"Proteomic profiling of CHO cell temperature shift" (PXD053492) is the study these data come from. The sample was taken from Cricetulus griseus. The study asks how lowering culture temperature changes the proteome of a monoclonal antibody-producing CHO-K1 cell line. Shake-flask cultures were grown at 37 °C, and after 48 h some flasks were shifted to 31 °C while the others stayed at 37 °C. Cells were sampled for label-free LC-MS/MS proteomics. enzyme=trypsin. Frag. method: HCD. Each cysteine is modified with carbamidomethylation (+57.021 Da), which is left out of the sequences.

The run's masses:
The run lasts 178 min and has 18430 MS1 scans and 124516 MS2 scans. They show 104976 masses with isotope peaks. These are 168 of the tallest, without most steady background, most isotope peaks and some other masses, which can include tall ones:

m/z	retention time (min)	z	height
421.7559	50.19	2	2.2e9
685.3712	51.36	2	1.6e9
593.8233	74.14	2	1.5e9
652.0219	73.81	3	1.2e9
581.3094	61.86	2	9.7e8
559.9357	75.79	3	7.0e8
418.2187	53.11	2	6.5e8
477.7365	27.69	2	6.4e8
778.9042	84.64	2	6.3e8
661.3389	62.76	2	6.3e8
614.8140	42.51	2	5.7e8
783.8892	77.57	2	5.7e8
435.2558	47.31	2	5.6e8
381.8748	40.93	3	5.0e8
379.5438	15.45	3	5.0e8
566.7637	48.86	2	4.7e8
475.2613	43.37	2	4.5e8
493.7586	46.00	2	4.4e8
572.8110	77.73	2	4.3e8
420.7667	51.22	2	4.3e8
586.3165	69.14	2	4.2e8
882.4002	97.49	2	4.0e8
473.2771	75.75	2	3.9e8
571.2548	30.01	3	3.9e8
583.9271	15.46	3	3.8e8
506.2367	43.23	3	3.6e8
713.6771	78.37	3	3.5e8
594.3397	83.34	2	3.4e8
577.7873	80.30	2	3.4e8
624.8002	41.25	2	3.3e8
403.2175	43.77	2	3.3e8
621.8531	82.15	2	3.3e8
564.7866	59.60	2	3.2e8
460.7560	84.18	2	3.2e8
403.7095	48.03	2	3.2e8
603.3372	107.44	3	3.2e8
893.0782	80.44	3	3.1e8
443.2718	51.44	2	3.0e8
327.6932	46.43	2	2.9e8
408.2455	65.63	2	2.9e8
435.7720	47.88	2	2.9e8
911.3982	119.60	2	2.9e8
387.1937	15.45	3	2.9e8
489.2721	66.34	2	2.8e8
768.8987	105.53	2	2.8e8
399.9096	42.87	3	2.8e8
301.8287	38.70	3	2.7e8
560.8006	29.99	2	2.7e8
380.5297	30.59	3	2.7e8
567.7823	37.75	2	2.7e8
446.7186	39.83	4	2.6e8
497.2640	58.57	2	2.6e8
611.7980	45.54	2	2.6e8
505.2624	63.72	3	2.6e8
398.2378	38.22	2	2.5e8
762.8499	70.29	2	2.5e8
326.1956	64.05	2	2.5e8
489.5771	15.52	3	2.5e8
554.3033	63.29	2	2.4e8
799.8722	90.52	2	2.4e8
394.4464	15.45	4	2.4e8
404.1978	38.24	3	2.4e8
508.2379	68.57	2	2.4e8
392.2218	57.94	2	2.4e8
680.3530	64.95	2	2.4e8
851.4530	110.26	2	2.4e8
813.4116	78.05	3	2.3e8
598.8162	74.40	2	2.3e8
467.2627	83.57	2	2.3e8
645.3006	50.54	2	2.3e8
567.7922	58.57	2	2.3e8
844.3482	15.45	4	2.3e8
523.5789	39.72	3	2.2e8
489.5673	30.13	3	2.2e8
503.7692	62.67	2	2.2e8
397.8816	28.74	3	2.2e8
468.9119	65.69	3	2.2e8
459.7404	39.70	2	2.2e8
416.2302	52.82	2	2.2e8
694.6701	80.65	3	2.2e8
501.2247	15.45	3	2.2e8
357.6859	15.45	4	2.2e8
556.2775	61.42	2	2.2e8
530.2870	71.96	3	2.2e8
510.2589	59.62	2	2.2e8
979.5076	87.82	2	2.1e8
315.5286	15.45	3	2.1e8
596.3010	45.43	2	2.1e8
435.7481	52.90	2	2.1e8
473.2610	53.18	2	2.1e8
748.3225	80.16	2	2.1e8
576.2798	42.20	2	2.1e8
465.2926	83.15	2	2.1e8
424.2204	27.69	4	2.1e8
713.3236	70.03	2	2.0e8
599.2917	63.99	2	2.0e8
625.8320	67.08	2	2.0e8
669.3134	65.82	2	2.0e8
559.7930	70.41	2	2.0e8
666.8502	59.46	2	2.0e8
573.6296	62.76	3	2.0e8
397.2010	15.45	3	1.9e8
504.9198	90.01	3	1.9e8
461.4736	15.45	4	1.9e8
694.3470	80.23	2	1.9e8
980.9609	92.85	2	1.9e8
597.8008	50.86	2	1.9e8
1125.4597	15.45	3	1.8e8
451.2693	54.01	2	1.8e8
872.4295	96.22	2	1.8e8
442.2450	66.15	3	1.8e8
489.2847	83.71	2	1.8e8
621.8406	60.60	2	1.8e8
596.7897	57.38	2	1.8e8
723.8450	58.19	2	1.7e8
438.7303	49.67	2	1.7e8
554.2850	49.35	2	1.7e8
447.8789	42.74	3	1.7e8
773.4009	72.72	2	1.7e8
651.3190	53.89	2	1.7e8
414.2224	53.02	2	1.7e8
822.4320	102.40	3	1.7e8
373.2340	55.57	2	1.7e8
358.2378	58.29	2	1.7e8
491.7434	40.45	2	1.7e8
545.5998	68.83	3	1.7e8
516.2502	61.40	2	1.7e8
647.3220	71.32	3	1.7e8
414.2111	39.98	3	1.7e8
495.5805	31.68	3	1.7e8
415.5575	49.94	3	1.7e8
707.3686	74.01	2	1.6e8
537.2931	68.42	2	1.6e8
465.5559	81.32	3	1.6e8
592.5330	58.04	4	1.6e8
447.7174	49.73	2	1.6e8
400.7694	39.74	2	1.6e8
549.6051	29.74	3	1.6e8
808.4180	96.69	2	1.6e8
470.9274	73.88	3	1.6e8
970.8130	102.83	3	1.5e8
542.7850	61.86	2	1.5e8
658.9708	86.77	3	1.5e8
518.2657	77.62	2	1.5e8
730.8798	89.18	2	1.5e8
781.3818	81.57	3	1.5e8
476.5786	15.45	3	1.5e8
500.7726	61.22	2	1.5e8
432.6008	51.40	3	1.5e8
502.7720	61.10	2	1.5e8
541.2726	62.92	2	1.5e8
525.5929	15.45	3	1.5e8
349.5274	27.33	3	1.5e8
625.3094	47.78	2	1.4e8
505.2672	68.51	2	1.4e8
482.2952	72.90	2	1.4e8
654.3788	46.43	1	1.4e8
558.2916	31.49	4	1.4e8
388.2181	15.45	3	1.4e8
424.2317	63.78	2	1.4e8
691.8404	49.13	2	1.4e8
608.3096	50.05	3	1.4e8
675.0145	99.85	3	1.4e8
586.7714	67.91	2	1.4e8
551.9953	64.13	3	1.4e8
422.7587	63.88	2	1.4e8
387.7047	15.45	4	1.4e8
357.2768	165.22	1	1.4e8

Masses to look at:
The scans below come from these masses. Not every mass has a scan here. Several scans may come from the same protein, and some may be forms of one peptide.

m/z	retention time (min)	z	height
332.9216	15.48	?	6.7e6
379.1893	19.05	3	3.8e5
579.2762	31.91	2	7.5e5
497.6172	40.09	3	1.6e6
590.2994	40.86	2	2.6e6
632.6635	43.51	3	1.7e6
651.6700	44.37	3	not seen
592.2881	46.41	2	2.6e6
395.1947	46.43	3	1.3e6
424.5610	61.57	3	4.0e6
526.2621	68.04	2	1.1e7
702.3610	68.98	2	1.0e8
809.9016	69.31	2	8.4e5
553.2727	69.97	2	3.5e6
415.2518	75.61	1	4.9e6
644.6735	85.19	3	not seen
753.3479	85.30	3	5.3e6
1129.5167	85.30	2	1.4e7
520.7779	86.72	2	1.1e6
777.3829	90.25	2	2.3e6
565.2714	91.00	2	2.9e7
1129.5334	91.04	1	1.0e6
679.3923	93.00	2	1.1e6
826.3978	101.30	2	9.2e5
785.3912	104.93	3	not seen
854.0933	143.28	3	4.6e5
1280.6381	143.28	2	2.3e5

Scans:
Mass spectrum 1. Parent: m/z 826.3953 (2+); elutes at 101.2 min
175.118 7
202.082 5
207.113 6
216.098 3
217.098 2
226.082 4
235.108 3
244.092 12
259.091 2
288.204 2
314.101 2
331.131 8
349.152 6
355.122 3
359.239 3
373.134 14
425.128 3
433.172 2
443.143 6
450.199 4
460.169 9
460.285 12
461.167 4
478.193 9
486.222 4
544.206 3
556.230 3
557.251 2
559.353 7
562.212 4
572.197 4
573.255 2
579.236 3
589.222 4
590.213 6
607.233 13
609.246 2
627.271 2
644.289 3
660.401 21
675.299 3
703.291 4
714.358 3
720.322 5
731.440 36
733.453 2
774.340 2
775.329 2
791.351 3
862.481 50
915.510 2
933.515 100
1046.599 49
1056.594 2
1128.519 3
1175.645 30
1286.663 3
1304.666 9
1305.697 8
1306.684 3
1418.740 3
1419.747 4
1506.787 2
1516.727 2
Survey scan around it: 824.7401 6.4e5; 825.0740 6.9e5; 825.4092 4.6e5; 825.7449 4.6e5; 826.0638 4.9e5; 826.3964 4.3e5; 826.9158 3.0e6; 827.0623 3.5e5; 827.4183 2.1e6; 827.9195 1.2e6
Interpreted peaks: no ion series assigned
First choice: none found

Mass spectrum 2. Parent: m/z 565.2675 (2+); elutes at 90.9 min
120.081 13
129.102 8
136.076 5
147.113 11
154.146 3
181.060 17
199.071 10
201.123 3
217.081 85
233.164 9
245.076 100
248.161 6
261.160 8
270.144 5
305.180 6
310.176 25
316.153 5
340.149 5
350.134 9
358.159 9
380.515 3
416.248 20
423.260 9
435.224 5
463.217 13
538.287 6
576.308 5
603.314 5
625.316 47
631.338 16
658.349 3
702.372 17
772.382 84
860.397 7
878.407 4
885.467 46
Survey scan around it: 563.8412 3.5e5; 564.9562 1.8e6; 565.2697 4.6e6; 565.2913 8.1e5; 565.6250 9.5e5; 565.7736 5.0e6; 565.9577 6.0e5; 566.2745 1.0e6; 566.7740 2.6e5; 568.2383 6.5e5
Interpreted peaks:
y1 +K 147.11
y2 +Y 310.18
y3 +I 423.26
y4 +D 538.29
y5 +S 625.32
y6 +F 772.38
y7 +L 885.47
b2 +DE 245.08
b3 +L 358.16
y1-H2O 129.10
b3-H2O 340.15
a2 217.08
int. LF-CO 233.16
int. LF 261.16
int. FSD 350.13
int. LFSD 463.22
Imm-F 120.08
Imm-Y 136.08
First choice: DELFSDIYK [good]
Probably co-isolated: TPIGSFMGSLASQPATK, charge 3, m/z 564.96; its peaks: y2 248.16, y4 416.25, b6 603.31, y6 631.34, y7 702.37, b9 878.41

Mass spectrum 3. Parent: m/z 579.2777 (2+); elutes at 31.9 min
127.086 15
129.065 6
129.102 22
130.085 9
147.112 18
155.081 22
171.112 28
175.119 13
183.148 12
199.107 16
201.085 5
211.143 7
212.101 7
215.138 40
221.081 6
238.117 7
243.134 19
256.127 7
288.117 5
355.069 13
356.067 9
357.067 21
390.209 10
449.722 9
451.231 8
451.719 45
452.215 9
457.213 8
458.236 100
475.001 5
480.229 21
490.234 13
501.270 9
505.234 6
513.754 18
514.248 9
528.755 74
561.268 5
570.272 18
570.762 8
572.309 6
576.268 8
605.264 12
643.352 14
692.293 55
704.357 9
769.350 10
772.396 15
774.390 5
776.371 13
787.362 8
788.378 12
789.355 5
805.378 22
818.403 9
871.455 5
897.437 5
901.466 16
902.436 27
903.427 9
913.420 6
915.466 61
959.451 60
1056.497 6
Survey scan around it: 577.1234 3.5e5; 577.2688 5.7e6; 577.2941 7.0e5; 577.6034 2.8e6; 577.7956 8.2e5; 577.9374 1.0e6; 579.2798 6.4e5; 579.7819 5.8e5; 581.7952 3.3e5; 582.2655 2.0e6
Interpreted peaks:
y1 +R 175.12
y4 +NNS 490.23
y5 +D 605.26
y6 +S 692.29
y7 +L 805.38
y8 +P 902.44
y8(2+) 451.72
y9 +G 959.45
y9(2+) 480.23
y10 +P 1056.50
y10(2+) 528.76
b2 +TP 199.11
b3 +G 256.13
y7-H2O 787.36
b3-H2O 238.12
a2 171.11
precursor-H2O(2+) 570.27
precursor-NH3(2+) 570.76
int. PG-CO 127.09
int. PG 155.08
int. PL-CO 183.15
int. PL 211.14
First choice: TPGPLSDNNSR [firm]

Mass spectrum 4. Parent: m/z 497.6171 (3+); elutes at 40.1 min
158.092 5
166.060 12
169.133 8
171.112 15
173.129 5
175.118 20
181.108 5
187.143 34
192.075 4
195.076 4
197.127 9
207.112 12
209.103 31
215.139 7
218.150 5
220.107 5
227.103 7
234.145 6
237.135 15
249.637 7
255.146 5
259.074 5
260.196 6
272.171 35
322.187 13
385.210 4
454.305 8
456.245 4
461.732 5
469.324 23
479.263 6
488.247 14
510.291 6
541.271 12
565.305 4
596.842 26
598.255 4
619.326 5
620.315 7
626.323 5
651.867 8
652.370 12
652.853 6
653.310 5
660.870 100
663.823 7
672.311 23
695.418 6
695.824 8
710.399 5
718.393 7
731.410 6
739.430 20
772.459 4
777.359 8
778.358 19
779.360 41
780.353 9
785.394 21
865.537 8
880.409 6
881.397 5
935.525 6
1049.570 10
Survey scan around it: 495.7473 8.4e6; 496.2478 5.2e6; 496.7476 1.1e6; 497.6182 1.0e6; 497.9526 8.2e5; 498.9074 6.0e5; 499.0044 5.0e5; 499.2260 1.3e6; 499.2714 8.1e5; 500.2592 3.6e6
Interpreted peaks:
y1 +R 175.12
y2 +P 272.17
y4(2+) +PE 249.64
y5 +Q 626.32
y8 +PVL 935.53
y10(2+) +TR 596.84
y11(2+) +Q 660.87
y12(2+) +V 710.40
b2 +AV 171.11
y1-NH3 158.09
y2-NH3 255.15
y11-H2O(2+) 651.87
First choice: AVQTRPVLQPEPR [firm]

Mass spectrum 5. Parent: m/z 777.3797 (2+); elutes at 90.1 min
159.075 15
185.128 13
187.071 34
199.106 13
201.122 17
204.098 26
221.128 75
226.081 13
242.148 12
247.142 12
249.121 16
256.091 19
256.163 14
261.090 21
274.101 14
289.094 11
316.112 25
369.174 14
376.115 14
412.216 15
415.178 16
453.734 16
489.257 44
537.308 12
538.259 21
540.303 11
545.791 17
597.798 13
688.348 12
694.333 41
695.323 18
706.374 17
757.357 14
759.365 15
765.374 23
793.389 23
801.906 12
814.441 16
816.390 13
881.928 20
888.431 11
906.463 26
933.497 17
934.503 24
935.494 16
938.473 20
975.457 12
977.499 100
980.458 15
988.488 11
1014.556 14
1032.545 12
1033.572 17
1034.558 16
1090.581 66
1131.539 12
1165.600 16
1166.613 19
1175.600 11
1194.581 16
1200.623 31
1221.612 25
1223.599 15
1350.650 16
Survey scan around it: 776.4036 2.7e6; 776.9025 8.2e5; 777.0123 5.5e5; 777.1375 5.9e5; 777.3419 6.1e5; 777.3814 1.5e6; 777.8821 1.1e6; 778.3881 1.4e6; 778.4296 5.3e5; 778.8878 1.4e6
Interpreted peaks:
y2 +NA 204.10
b5 538.26
b8 +PSA 793.39
b9 +L 906.46
b9(2+) 453.73
b10 +A 977.50
b10(2+) 489.26
b11 +I 1090.58
b11(2+) 545.79
b12 +M 1221.61
b13 +E 1350.65
y2-NH3 187.07
y3-NH3 316.11
int. ALA 256.16
First choice: IGEHTPSALAIMENA [firm]

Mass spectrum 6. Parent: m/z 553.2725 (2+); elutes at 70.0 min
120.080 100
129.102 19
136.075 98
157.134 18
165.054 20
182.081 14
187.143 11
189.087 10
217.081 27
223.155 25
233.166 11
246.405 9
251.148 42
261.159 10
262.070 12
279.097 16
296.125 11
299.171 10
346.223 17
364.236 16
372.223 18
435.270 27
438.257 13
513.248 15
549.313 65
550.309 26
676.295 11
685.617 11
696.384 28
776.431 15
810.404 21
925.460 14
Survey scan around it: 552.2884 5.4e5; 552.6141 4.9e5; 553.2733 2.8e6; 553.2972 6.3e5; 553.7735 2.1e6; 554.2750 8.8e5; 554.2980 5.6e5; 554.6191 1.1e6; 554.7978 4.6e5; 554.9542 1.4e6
Interpreted peaks:
y1 +Y 182.08
y2 +N 296.13
b2 +HI 251.15
b3 +L 364.24
b4 +A 435.27
b5 +N 549.31
b6 +F 696.38
y2-NH3 279.10
b3-H2O 346.22
a2 223.16
int. LAN 299.17
Imm-F 120.08
Imm-Y 136.08
First choice: HILANFNNY [firm]

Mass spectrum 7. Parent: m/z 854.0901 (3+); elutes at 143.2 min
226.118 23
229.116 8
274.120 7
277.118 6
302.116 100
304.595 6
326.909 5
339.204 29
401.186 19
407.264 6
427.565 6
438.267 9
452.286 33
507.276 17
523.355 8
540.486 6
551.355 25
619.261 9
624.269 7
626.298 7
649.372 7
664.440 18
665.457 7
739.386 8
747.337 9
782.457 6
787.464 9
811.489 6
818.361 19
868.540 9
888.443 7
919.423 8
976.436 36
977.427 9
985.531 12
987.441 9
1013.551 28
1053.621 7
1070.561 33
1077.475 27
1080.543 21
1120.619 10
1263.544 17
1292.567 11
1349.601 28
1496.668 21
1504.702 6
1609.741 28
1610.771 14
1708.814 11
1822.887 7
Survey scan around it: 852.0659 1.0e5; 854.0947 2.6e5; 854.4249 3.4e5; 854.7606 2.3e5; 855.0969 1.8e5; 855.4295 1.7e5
Interpreted peaks:
y5 619.26
y6 +Q 747.34
y7 +A 818.36
y8 +T 919.42
y9 +G 976.44
y10 +T 1077.48
y12 +SQ 1292.57
y13 +G 1349.60
y14 +F 1496.67
y15 +L 1609.74
y16 +V 1708.81
y20(2+) 1080.54
b2 +(+42.01)-MQ 302.12
b3 +V 401.19
b5 +PQ 626.30
b6 +L 739.39
a2 274.12
int. PQ 226.12
int. PQL 339.20
int. PQLL 452.29
int. PQLLV 551.36
int. PQLLVL 664.44
First choice: (+42.01)-MQVPQLLVLFGSQTGTAQDEAER [firm]

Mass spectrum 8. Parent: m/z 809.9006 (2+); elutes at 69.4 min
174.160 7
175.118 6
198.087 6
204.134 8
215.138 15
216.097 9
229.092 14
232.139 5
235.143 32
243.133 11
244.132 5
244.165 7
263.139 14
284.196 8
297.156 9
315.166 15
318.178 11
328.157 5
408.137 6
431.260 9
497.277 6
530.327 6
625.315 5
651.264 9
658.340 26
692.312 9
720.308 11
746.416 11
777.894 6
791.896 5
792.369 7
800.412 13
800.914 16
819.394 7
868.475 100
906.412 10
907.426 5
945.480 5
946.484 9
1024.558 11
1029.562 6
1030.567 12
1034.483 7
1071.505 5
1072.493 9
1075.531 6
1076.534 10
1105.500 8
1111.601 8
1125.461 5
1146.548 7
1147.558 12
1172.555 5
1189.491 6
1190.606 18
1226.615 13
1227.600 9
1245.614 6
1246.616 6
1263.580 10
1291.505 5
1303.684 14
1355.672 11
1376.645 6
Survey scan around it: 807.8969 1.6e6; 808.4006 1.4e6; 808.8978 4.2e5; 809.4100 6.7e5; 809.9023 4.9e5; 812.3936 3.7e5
Interpreted peaks:
y2 +PK 244.17
y6 658.34
y8 +PL 868.48
y10 +GV 1024.56
y11 +S 1111.60
y12 +D 1226.62
y13 +E 1355.67
b2 +VY 263.14
b6 651.26
a2 235.14
precursor-H2O(2+) 800.41
int. YED 408.14
int. PLPTES 625.32
precursor-H2O(2+)+i 800.91
First choice: VYEDSGVPLPTESPK as its M+1 isotope [firm]

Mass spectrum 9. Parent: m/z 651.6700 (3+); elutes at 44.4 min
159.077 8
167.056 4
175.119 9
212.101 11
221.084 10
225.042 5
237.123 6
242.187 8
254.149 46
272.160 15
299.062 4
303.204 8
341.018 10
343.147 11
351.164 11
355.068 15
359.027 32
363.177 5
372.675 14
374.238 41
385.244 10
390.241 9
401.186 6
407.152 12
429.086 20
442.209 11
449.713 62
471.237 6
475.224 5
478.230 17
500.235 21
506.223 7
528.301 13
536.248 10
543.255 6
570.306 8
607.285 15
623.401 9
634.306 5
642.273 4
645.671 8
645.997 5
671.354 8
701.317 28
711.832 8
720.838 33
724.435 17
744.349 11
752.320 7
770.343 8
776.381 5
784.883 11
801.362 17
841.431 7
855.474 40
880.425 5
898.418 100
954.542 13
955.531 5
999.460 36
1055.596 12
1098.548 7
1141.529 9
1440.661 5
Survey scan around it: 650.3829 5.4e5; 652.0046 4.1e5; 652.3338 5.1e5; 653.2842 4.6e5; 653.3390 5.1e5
Interpreted peaks:
y4 536.25
y5 +A 607.29
y6 +H 744.35
y6(2+) 372.68
y7 +G 801.36
y7(2+) 401.19
y8 +P 898.42
y8(2+) 449.71
y9 +T 999.46
y9(2+) 500.24
y10 +V 1098.55
y13 +PNM 1440.66
y13(2+) 720.84
y14(2+) +K 784.88
y15(2+) +L 841.43
b2 +GT 159.08
b3 +L 272.16
b4 +L 385.24
b7 +KPN 724.44
b8 +M 855.47
b9 +V 954.54
b10 +T 1055.60
b10(2+) 528.30
y13-H2O(2+) 711.83
y14-NH3(2+) 776.38
b3-H2O 254.15
precursor-H2O(3+) 645.67
precursor-NH3(3+) 646.00
int. PN 212.10
int. LK 242.19
int. PGHA 363.18
int. PNMV 442.21
int. KPNM 471.24
int. PNMVT 543.26
First choice: GTLLKPNMVTPGHACTQK [firm]

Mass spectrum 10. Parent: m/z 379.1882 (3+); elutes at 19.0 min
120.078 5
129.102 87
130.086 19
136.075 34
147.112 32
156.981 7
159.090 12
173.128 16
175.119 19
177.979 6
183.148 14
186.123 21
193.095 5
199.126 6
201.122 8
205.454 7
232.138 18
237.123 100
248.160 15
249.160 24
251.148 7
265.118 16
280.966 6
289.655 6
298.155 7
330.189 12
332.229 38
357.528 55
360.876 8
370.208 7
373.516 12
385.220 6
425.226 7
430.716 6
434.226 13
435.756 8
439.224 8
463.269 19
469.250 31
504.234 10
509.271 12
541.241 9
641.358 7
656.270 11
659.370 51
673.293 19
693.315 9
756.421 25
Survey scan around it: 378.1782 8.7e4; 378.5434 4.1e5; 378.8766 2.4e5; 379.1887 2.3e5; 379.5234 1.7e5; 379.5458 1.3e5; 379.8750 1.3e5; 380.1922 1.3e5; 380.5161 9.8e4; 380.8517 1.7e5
Interpreted peaks:
y1 +K 147.11
y3 +GK 332.23
y4 +M 463.27
y4(2+) 232.14
y5(2+) +D 289.66
y8(2+) +WQD 504.23
b5 673.29
y1-H2O 129.10
y1-NH3 130.09
b2-NH3 298.16
b3-H2O 425.23
b4-NH3 541.24
b5-NH3 656.27
precursor-NH3(3+) 373.52
Imm-W 159.09
First choice: KWQDDMGKK [firm]

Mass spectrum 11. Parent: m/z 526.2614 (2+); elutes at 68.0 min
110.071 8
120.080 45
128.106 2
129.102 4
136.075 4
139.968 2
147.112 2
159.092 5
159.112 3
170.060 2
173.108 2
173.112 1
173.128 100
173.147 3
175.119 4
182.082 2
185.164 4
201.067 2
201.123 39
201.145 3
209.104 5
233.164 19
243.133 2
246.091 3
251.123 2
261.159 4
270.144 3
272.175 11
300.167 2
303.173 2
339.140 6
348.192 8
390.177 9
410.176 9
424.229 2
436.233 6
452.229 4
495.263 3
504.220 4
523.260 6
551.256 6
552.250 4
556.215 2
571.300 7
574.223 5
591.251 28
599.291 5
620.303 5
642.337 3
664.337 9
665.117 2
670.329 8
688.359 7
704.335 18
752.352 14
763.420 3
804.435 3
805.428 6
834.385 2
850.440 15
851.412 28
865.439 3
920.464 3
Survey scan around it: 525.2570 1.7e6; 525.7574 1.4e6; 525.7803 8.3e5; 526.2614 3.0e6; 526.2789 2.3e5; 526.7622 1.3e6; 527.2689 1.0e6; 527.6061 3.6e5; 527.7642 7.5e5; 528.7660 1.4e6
Interpreted peaks:
y1 +Y 182.08
y3 +HA 390.18
y4 +N 504.22
y5 +S 591.25
y6 +I 704.34
y7 +F 851.41
b2 +SL 201.12
b3 +F 348.19
y5-NH3 574.22
y7-NH3 834.39
a2 173.13
int. HA 209.10
int. LF-CO 233.16
int. LF 261.16
int. SNH 339.14
int. SNHA 410.18
int. ISNH 452.23
Imm-H 110.07
Imm-F 120.08
Imm-Y 136.08
First choice: SLFISNHAY [firm]

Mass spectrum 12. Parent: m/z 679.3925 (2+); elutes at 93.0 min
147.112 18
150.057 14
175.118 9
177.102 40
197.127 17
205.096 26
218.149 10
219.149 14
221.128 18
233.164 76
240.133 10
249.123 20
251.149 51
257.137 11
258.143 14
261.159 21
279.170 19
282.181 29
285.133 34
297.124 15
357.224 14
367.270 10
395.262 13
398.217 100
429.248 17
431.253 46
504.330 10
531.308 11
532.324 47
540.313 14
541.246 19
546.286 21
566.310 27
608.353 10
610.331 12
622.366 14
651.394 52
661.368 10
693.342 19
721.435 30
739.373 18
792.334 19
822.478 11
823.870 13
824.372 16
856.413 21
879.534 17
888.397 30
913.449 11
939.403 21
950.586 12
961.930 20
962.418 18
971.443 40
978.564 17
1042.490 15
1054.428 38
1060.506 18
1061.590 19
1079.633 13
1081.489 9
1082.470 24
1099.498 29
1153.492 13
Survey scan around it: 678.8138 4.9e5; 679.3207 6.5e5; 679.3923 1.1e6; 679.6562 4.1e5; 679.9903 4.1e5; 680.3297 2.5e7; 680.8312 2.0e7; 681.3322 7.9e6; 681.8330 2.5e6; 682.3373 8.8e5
Interpreted peaks:
y2 +FL 279.17
b3 +RTV 357.22
b6 +PPA 622.37
b7 +V 721.44
b8 +T 822.48
b10 +GV 978.56
b11(2+) +T 540.31
y2-H2O 261.16
b9-H2O(2+) 431.25
b11-H2O(2+) 531.31
First choice: RTVPPAVTGVTFL [fair]

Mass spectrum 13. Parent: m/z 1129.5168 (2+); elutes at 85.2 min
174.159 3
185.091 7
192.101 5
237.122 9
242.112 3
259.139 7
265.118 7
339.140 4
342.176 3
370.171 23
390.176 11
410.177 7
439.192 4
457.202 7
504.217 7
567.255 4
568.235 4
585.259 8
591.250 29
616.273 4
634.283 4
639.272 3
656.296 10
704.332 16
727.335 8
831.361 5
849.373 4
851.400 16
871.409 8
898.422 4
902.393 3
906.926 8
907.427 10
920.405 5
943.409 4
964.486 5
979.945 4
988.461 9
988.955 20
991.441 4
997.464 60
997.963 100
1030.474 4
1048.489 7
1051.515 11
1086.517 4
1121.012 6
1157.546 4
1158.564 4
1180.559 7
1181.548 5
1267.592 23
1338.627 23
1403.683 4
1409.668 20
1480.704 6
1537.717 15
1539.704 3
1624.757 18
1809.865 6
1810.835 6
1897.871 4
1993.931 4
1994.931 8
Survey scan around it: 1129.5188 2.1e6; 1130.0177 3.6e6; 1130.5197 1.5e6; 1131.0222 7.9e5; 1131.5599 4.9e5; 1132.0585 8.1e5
Compared with scan 11, the neutral mass is about 1206.51 Da heavier. The peaks in common include scan 11's y3, y4, y5, y6 and y7.
Interpreted peaks:
y3 +HAY 390.18
y4 +N 504.22
y5 +S 591.25
y6 +I 704.33
y7 +F 851.40
y8 +L 964.49
y9 +S 1051.52
y10 +E 1180.56
y11 +S 1267.59
y12 +A 1338.63
y13 +A 1409.67
y14 +A 1480.70
y15 +G 1537.72
y16 +S 1624.76
y20 1993.93
y20(2+) 997.46
b2 +YT 265.12
b6 634.28
b9 +SGA 849.37
b10 +A 920.41
b11 +A 991.44
y20-H2O(2+) 988.46
y20-NH3(2+) 988.96
b6-H2O 616.27
b9-H2O 831.36
b10-H2O 902.39
b21-NH3(2+) 1030.47
a2 237.12
precursor-NH3(2+) 1121.01
int. PS 185.09
int. PSG 242.11
int. SNH 339.14
int. PSGQ 370.17
int. SNHA 410.18
int. PSGQS 457.20
y20(2+)+i 997.96
y20+i 1994.93
First choice: YTPSGQSGAAASESLFISNHAY [firm]

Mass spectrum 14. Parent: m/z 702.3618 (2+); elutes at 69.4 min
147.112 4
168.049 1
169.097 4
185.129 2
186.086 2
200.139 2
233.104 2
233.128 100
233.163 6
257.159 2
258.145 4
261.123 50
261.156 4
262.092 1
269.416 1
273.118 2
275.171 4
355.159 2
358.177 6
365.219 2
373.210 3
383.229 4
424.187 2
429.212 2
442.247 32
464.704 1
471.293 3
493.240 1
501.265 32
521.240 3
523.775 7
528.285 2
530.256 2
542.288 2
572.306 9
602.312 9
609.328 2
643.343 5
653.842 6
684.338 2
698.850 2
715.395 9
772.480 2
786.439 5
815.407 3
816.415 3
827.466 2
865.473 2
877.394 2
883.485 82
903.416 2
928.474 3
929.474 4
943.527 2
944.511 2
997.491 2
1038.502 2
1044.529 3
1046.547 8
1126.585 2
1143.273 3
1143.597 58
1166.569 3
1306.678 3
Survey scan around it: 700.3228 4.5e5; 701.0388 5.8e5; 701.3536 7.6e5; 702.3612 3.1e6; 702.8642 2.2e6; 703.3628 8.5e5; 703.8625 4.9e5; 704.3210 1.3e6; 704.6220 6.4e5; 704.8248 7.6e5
Interpreted peaks:
y1 +K 147.11
y2 +Q 275.17
y4 +PE 501.27
y5 +T 602.31
y6 +L 715.40
y7 +A 786.44
y8 +P 883.49
y8(2+) 442.25
y9 +Y 1046.55
y9(2+) 523.78
y10 +P 1143.60
y10(2+) 572.31
y11 +Y 1306.68
y11(2+) 653.84
b2 +PY 261.12
b3 +P 358.18
b4 +Y 521.24
y2-H2O 257.16
y2-NH3 258.15
y8-H2O 865.47
y10-NH3 1126.59
a2 233.13
a4 493.24
int. PA 169.10
int. AL 185.13
int. PEQ 355.16
int. PALT 383.23
int. YPY 424.19
int. PYPA 429.21
int. PYPALT 643.34
First choice: PYPYPALTPEQK [firm]

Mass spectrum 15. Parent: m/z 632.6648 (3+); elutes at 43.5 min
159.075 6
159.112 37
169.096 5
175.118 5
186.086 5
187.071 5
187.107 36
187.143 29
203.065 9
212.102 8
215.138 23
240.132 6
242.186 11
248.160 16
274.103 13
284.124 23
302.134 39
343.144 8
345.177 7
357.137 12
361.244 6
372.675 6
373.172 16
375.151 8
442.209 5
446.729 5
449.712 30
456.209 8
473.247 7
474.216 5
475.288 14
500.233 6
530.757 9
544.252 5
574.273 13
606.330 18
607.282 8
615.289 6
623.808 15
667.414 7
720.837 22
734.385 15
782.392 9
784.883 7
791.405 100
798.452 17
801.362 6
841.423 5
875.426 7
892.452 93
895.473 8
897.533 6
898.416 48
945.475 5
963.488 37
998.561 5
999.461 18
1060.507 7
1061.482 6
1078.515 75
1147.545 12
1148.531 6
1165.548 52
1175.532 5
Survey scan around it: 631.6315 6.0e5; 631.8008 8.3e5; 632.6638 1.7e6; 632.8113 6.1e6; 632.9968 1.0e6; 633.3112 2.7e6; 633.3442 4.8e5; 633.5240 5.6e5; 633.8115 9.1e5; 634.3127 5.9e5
Against scan 9, this peptide measures about 57.02 Da lighter. The peaks in common include scan 9's y7, y8, y8(2+), y9, y9(2+), y13(2+), y14(2+) and y15(2+). Moved by the same mass: scan 9's b3 to 215.14 (b2 here), b7 to 667.41 (b6 here), b8 to 798.45 (b7 here), b10 to 998.56 (b9 here).
Interpreted peaks:
y5 607.28
y6(2+) +H 372.68
y7 +G 801.36
y8 +P 898.42
y8(2+) 449.71
y9 +T 999.46
y9(2+) 500.23
y11(2+) +MV 615.29
y13(2+) +PN 720.84
y14(2+) +K 784.88
y15(2+) +L 841.42
b2 +TL 215.14
b6 667.41
b7 +M 798.45
b9 +VT 998.56
b16(2+) 875.43
a2 187.14
int. PNM 343.14
int. PNMV 442.21
First choice: TLLKPNMVTPGHACTQK [firm]

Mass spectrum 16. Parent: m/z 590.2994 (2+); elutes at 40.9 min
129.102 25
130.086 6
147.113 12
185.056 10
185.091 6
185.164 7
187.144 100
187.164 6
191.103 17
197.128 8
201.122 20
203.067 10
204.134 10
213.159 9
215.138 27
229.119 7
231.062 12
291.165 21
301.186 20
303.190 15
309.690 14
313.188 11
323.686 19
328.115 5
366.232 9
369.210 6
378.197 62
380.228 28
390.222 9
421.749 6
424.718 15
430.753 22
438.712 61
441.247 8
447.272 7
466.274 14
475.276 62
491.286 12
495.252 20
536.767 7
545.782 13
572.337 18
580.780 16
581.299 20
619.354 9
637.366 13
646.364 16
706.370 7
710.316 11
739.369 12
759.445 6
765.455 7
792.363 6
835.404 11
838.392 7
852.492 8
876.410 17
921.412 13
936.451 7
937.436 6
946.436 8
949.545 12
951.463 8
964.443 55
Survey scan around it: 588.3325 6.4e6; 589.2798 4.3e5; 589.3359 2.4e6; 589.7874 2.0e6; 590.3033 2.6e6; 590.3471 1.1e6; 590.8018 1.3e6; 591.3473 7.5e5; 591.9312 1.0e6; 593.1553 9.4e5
Interpreted peaks:
y2 +TA 191.10
y4 +HL 441.25
y6 +PV 637.37
y7 +K 765.46
y8 +S 852.49
y9 +P 949.55
y9(2+) 475.28
b2 +DD 231.06
b3 +P 328.12
b7 739.37
b8 +H 876.41
b8(2+) 438.71
b9(2+) +L 495.25
b10(2+) +T 545.78
y6-H2O 619.35
y9-H2O(2+) 466.27
b10-H2O(2+) 536.77
a2 203.07
precursor-H2O(2+) 581.30
int. PSK 313.19
int. PVHL 447.27
int. PSKPVH 646.36
First choice: DDPSKPVHLTA [firm]

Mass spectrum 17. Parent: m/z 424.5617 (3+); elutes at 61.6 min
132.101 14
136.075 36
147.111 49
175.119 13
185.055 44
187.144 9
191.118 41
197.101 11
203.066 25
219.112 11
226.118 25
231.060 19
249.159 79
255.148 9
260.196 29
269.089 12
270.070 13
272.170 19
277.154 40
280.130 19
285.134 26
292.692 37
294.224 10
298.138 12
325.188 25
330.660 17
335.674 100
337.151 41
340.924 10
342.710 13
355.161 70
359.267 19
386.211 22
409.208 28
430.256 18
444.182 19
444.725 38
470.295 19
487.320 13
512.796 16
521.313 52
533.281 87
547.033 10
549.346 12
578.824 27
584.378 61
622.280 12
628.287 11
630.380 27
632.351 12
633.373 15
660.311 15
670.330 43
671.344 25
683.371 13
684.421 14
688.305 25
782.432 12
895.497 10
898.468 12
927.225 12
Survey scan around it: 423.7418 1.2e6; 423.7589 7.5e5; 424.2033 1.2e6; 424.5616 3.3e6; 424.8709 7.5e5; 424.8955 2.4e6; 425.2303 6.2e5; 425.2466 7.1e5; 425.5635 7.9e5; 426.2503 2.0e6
Interpreted peaks:
y1 +K 147.11
y2 +I 260.20
y3 +V 359.27
y4 +Q 487.32
y5 +P 584.38
y5(2+) 292.69
y9(2+) 521.31
y10(2+) +D 578.82
b2 +DD 231.06
b4 +GR 444.18
b6 +PF 688.31
y4-NH3 470.30
y9-NH3(2+) 512.80
b3-H2O 270.07
a2 203.07
a6 660.31
int. PQV 325.19
First choice: DDGRPFPQVIK [firm]

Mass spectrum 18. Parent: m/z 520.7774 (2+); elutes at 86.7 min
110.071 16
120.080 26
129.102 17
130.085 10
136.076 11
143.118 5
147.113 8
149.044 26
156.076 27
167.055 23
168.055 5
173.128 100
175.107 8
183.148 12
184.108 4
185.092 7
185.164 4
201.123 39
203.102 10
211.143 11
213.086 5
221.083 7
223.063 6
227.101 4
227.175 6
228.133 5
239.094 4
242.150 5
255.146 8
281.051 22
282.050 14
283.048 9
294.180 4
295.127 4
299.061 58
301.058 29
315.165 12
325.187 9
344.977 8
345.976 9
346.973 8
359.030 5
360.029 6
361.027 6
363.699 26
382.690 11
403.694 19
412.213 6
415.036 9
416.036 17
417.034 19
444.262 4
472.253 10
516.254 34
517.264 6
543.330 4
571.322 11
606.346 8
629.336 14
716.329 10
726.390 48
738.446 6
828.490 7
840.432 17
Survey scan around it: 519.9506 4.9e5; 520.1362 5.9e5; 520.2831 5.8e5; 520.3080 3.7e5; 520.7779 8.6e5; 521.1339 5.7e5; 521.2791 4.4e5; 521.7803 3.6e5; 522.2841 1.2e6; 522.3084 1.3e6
Interpreted peaks:
y1 +H 156.08
y2 +V 255.15
y5 +GGF 516.25
y6 +L 629.34
y7 +P 726.39
y7(2+) 363.70
y8 +N 840.43
b2 +SI 201.12
b3 +N 315.17
b4 +P 412.21
a2 173.13
int. PL-CO 183.15
int. PL 211.14
int. IN 228.13
int. INP 325.19
int. PLGGF 472.25
int. PLGGFV 571.32
Imm-H 110.07
Imm-F 120.08
First choice: SINPLGGFVH [firm]

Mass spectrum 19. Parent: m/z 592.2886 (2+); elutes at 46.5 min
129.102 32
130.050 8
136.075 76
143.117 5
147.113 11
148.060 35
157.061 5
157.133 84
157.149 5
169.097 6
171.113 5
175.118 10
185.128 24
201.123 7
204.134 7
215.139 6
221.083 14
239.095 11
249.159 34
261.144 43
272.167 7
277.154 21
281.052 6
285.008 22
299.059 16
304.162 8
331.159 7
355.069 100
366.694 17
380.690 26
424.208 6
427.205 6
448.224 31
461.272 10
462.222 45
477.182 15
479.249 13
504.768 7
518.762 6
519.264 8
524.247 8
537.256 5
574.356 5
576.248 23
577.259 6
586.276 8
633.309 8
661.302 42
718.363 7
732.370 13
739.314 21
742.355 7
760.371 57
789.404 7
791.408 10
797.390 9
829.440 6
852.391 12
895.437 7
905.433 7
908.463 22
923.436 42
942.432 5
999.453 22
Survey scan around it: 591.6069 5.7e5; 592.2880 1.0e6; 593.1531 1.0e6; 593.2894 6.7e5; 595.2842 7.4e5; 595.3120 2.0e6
Interpreted peaks:
y1 +E 148.06
y2 +L 261.14
y3 +Y 424.21
y6 +HHV 797.39
y8 +SD 999.45
b2 +AL 185.13
b5 +SDH 524.25
b6 +H 661.30
b6(2+) 331.16
b7 +V 760.37
b7(2+) 380.69
b8 +Y 923.44
b8(2+) 462.22
b9(2+) +L 518.76
y1-H2O 130.05
b7-H2O 742.36
b8-H2O 905.43
a2 157.13
a6 633.31
a8 895.44
int. LS 201.12
int. YL-CO 249.16
int. YL 277.15
int. SDHH 477.18
int. HHVY 537.26
Imm-Y 136.08
First choice: ALSDHHVYLE [firm]

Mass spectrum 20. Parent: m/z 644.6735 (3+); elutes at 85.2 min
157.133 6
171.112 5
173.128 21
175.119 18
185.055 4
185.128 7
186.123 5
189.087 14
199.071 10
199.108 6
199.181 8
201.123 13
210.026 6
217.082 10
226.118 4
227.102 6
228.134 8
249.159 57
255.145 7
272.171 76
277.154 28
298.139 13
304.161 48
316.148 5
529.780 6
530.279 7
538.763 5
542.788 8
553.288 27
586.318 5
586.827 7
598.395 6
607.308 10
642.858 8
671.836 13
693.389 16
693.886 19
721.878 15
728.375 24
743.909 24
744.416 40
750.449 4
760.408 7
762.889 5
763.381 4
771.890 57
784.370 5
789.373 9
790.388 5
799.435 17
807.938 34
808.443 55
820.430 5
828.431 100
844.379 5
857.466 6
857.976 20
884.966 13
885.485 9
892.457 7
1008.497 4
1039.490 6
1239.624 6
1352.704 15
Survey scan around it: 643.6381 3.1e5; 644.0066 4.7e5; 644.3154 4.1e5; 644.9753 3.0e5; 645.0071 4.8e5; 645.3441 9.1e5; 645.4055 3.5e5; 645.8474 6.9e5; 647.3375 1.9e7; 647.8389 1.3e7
Interpreted peaks:
y1 +R 175.12
y2 +E 304.16
y7 799.44
y9(2+) +ER 542.79
y10(2+) +E 607.31
y11(2+) +E 671.84
y12(2+) +L 728.38
y13(2+) +S 771.89
y14(2+) +L 828.43
y15(2+) +L 884.97
b2 +YL 277.15
y13-H2O(2+) 762.89
y13-NH3(2+) 763.38
a2 249.16
First choice: YLLSLEEERPALVDER [firm]

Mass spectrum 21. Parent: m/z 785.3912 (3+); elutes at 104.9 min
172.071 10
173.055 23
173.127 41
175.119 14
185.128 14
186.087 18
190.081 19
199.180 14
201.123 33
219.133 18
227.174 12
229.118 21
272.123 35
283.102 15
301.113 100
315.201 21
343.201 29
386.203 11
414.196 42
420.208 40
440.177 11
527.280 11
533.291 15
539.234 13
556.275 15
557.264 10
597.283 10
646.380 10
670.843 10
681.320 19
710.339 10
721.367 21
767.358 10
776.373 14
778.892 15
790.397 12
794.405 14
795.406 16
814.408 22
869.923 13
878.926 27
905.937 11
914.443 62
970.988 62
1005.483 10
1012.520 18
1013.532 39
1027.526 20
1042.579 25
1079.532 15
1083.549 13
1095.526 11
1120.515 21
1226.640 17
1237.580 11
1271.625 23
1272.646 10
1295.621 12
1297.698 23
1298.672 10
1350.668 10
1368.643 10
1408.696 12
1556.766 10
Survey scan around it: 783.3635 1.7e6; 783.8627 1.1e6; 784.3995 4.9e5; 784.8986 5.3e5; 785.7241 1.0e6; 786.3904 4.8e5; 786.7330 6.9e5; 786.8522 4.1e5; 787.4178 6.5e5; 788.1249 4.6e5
Interpreted peaks:
y4 420.21
y5 +I 533.29
y6 +L 646.38
y13(2+) 721.37
y14 +D 1556.77
y14(2+) 778.89
y15(2+) +A 814.41
y16(2+) +E 878.93
y17(2+) +A 914.44
y18(2+) +L 970.99
y19(2+) +I 1027.53
b2 +DG 173.06
b3 +Q 301.11
b4 +I 414.20
b5 +L 527.28
b13 1271.63
y16-H2O(2+) 869.92
y17-NH3(2+) 905.94
b3-H2O 283.10
b7-NH3 710.34
b14-NH3 1368.64
b21-H2O(2+) 1095.53
a4 386.20
int. LS-CO 173.13
int. LA 185.13
int. GQ 186.09
int. IL-CO 199.18
int. LS 201.12
int. IL 227.17
int. AEA 272.12
int. TNHW 539.23
First choice: DGQILAEADGLSTNHWLIGTDK [firm]

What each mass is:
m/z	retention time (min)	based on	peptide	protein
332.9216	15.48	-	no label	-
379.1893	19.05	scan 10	KWQDDMGKK	Rpl3
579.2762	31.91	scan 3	TPGPLSDNNSR	Vps26b
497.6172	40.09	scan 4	AVQTRPVLQPEPR	Patl1
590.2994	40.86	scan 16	DDPSKPVHLTA	Rpl3
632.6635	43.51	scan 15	TLLKPNMVTPGHACTQK	Aldoa
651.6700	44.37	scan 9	GTLLKPNMVTPGHACTQK	Aldoa
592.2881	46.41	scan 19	ALSDHHVYLE	Aldoa
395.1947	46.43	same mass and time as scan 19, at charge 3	ALSDHHVYLE	Aldoa
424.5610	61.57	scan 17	DDGRPFPQVIK	Aldoa
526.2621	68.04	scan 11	SLFISNHAY	Aldoa
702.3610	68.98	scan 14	PYPYPALTPEQK	Aldoa
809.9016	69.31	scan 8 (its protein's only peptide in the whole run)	VYEDSGVPLPTESPK as its M+1 isotope	B-cell CLL/lymphoma 6 member B protein (G3GYA7) (rests on one peptide)
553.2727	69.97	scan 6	HILANFNNY	Tpt1
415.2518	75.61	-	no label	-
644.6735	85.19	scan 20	YLLSLEEERPALVDER	Patl1
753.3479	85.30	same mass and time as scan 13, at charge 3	YTPSGQSGAAASESLFISNHAY	Aldoa
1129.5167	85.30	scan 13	YTPSGQSGAAASESLFISNHAY	Aldoa
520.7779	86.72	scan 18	SINPLGGFVH	Rpl3
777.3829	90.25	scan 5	IGEHTPSALAIMENA	Aldoa
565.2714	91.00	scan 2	DELFSDIYK	Tpt1
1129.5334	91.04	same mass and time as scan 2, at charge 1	DELFSDIYK	Tpt1
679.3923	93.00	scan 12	RTVPPAVTGVTFL (uncertain)	Aldoa, if the peptide is right
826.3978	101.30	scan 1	no label	-
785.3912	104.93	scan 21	DGQILAEADGLSTNHWLIGTDK	Nagk
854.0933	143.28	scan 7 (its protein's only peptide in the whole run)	(+42.01)-MQVPQLLVLFGSQTGTAQDEAER	Ndor1 (rests on one peptide)
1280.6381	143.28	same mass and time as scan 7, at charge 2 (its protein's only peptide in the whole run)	(+42.01)-MQVPQLLVLFGSQTGTAQDEAER	Ndor1 (rests on one peptide)

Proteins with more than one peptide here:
- Scans 2 and 6: 2 peptides of Translationally-controlled tumor protein (Tpt1, A0A8C2MTK2). These scans cover residues 11-19 and 124-132 of its 176 residues.
- Scans 4 and 20: 2 peptides of Protein PAT1 homolog 1 (Patl1, A0A9J7GWY9). These scans cover residues 107-119 and 544-559 of its 771 residues.
- Scans 5, 9, 11, 13, 14, 15, 17 and 19: 8 peptides of Fructose-bisphosphate aldolase (Aldoa, A0A061IB69). These scans cover residues 56-67, 143-153, 208-222, 270-297 and 397-418 of its 418 residues. Scan 12 may belong here too.
- Scans 10, 16 and 18: 3 peptides of Large ribosomal subunit protein uL3 (Rpl3, A0A8C2MUL9). These scans cover residues 36-46, 137-145 and 314-323 of its 404 residues.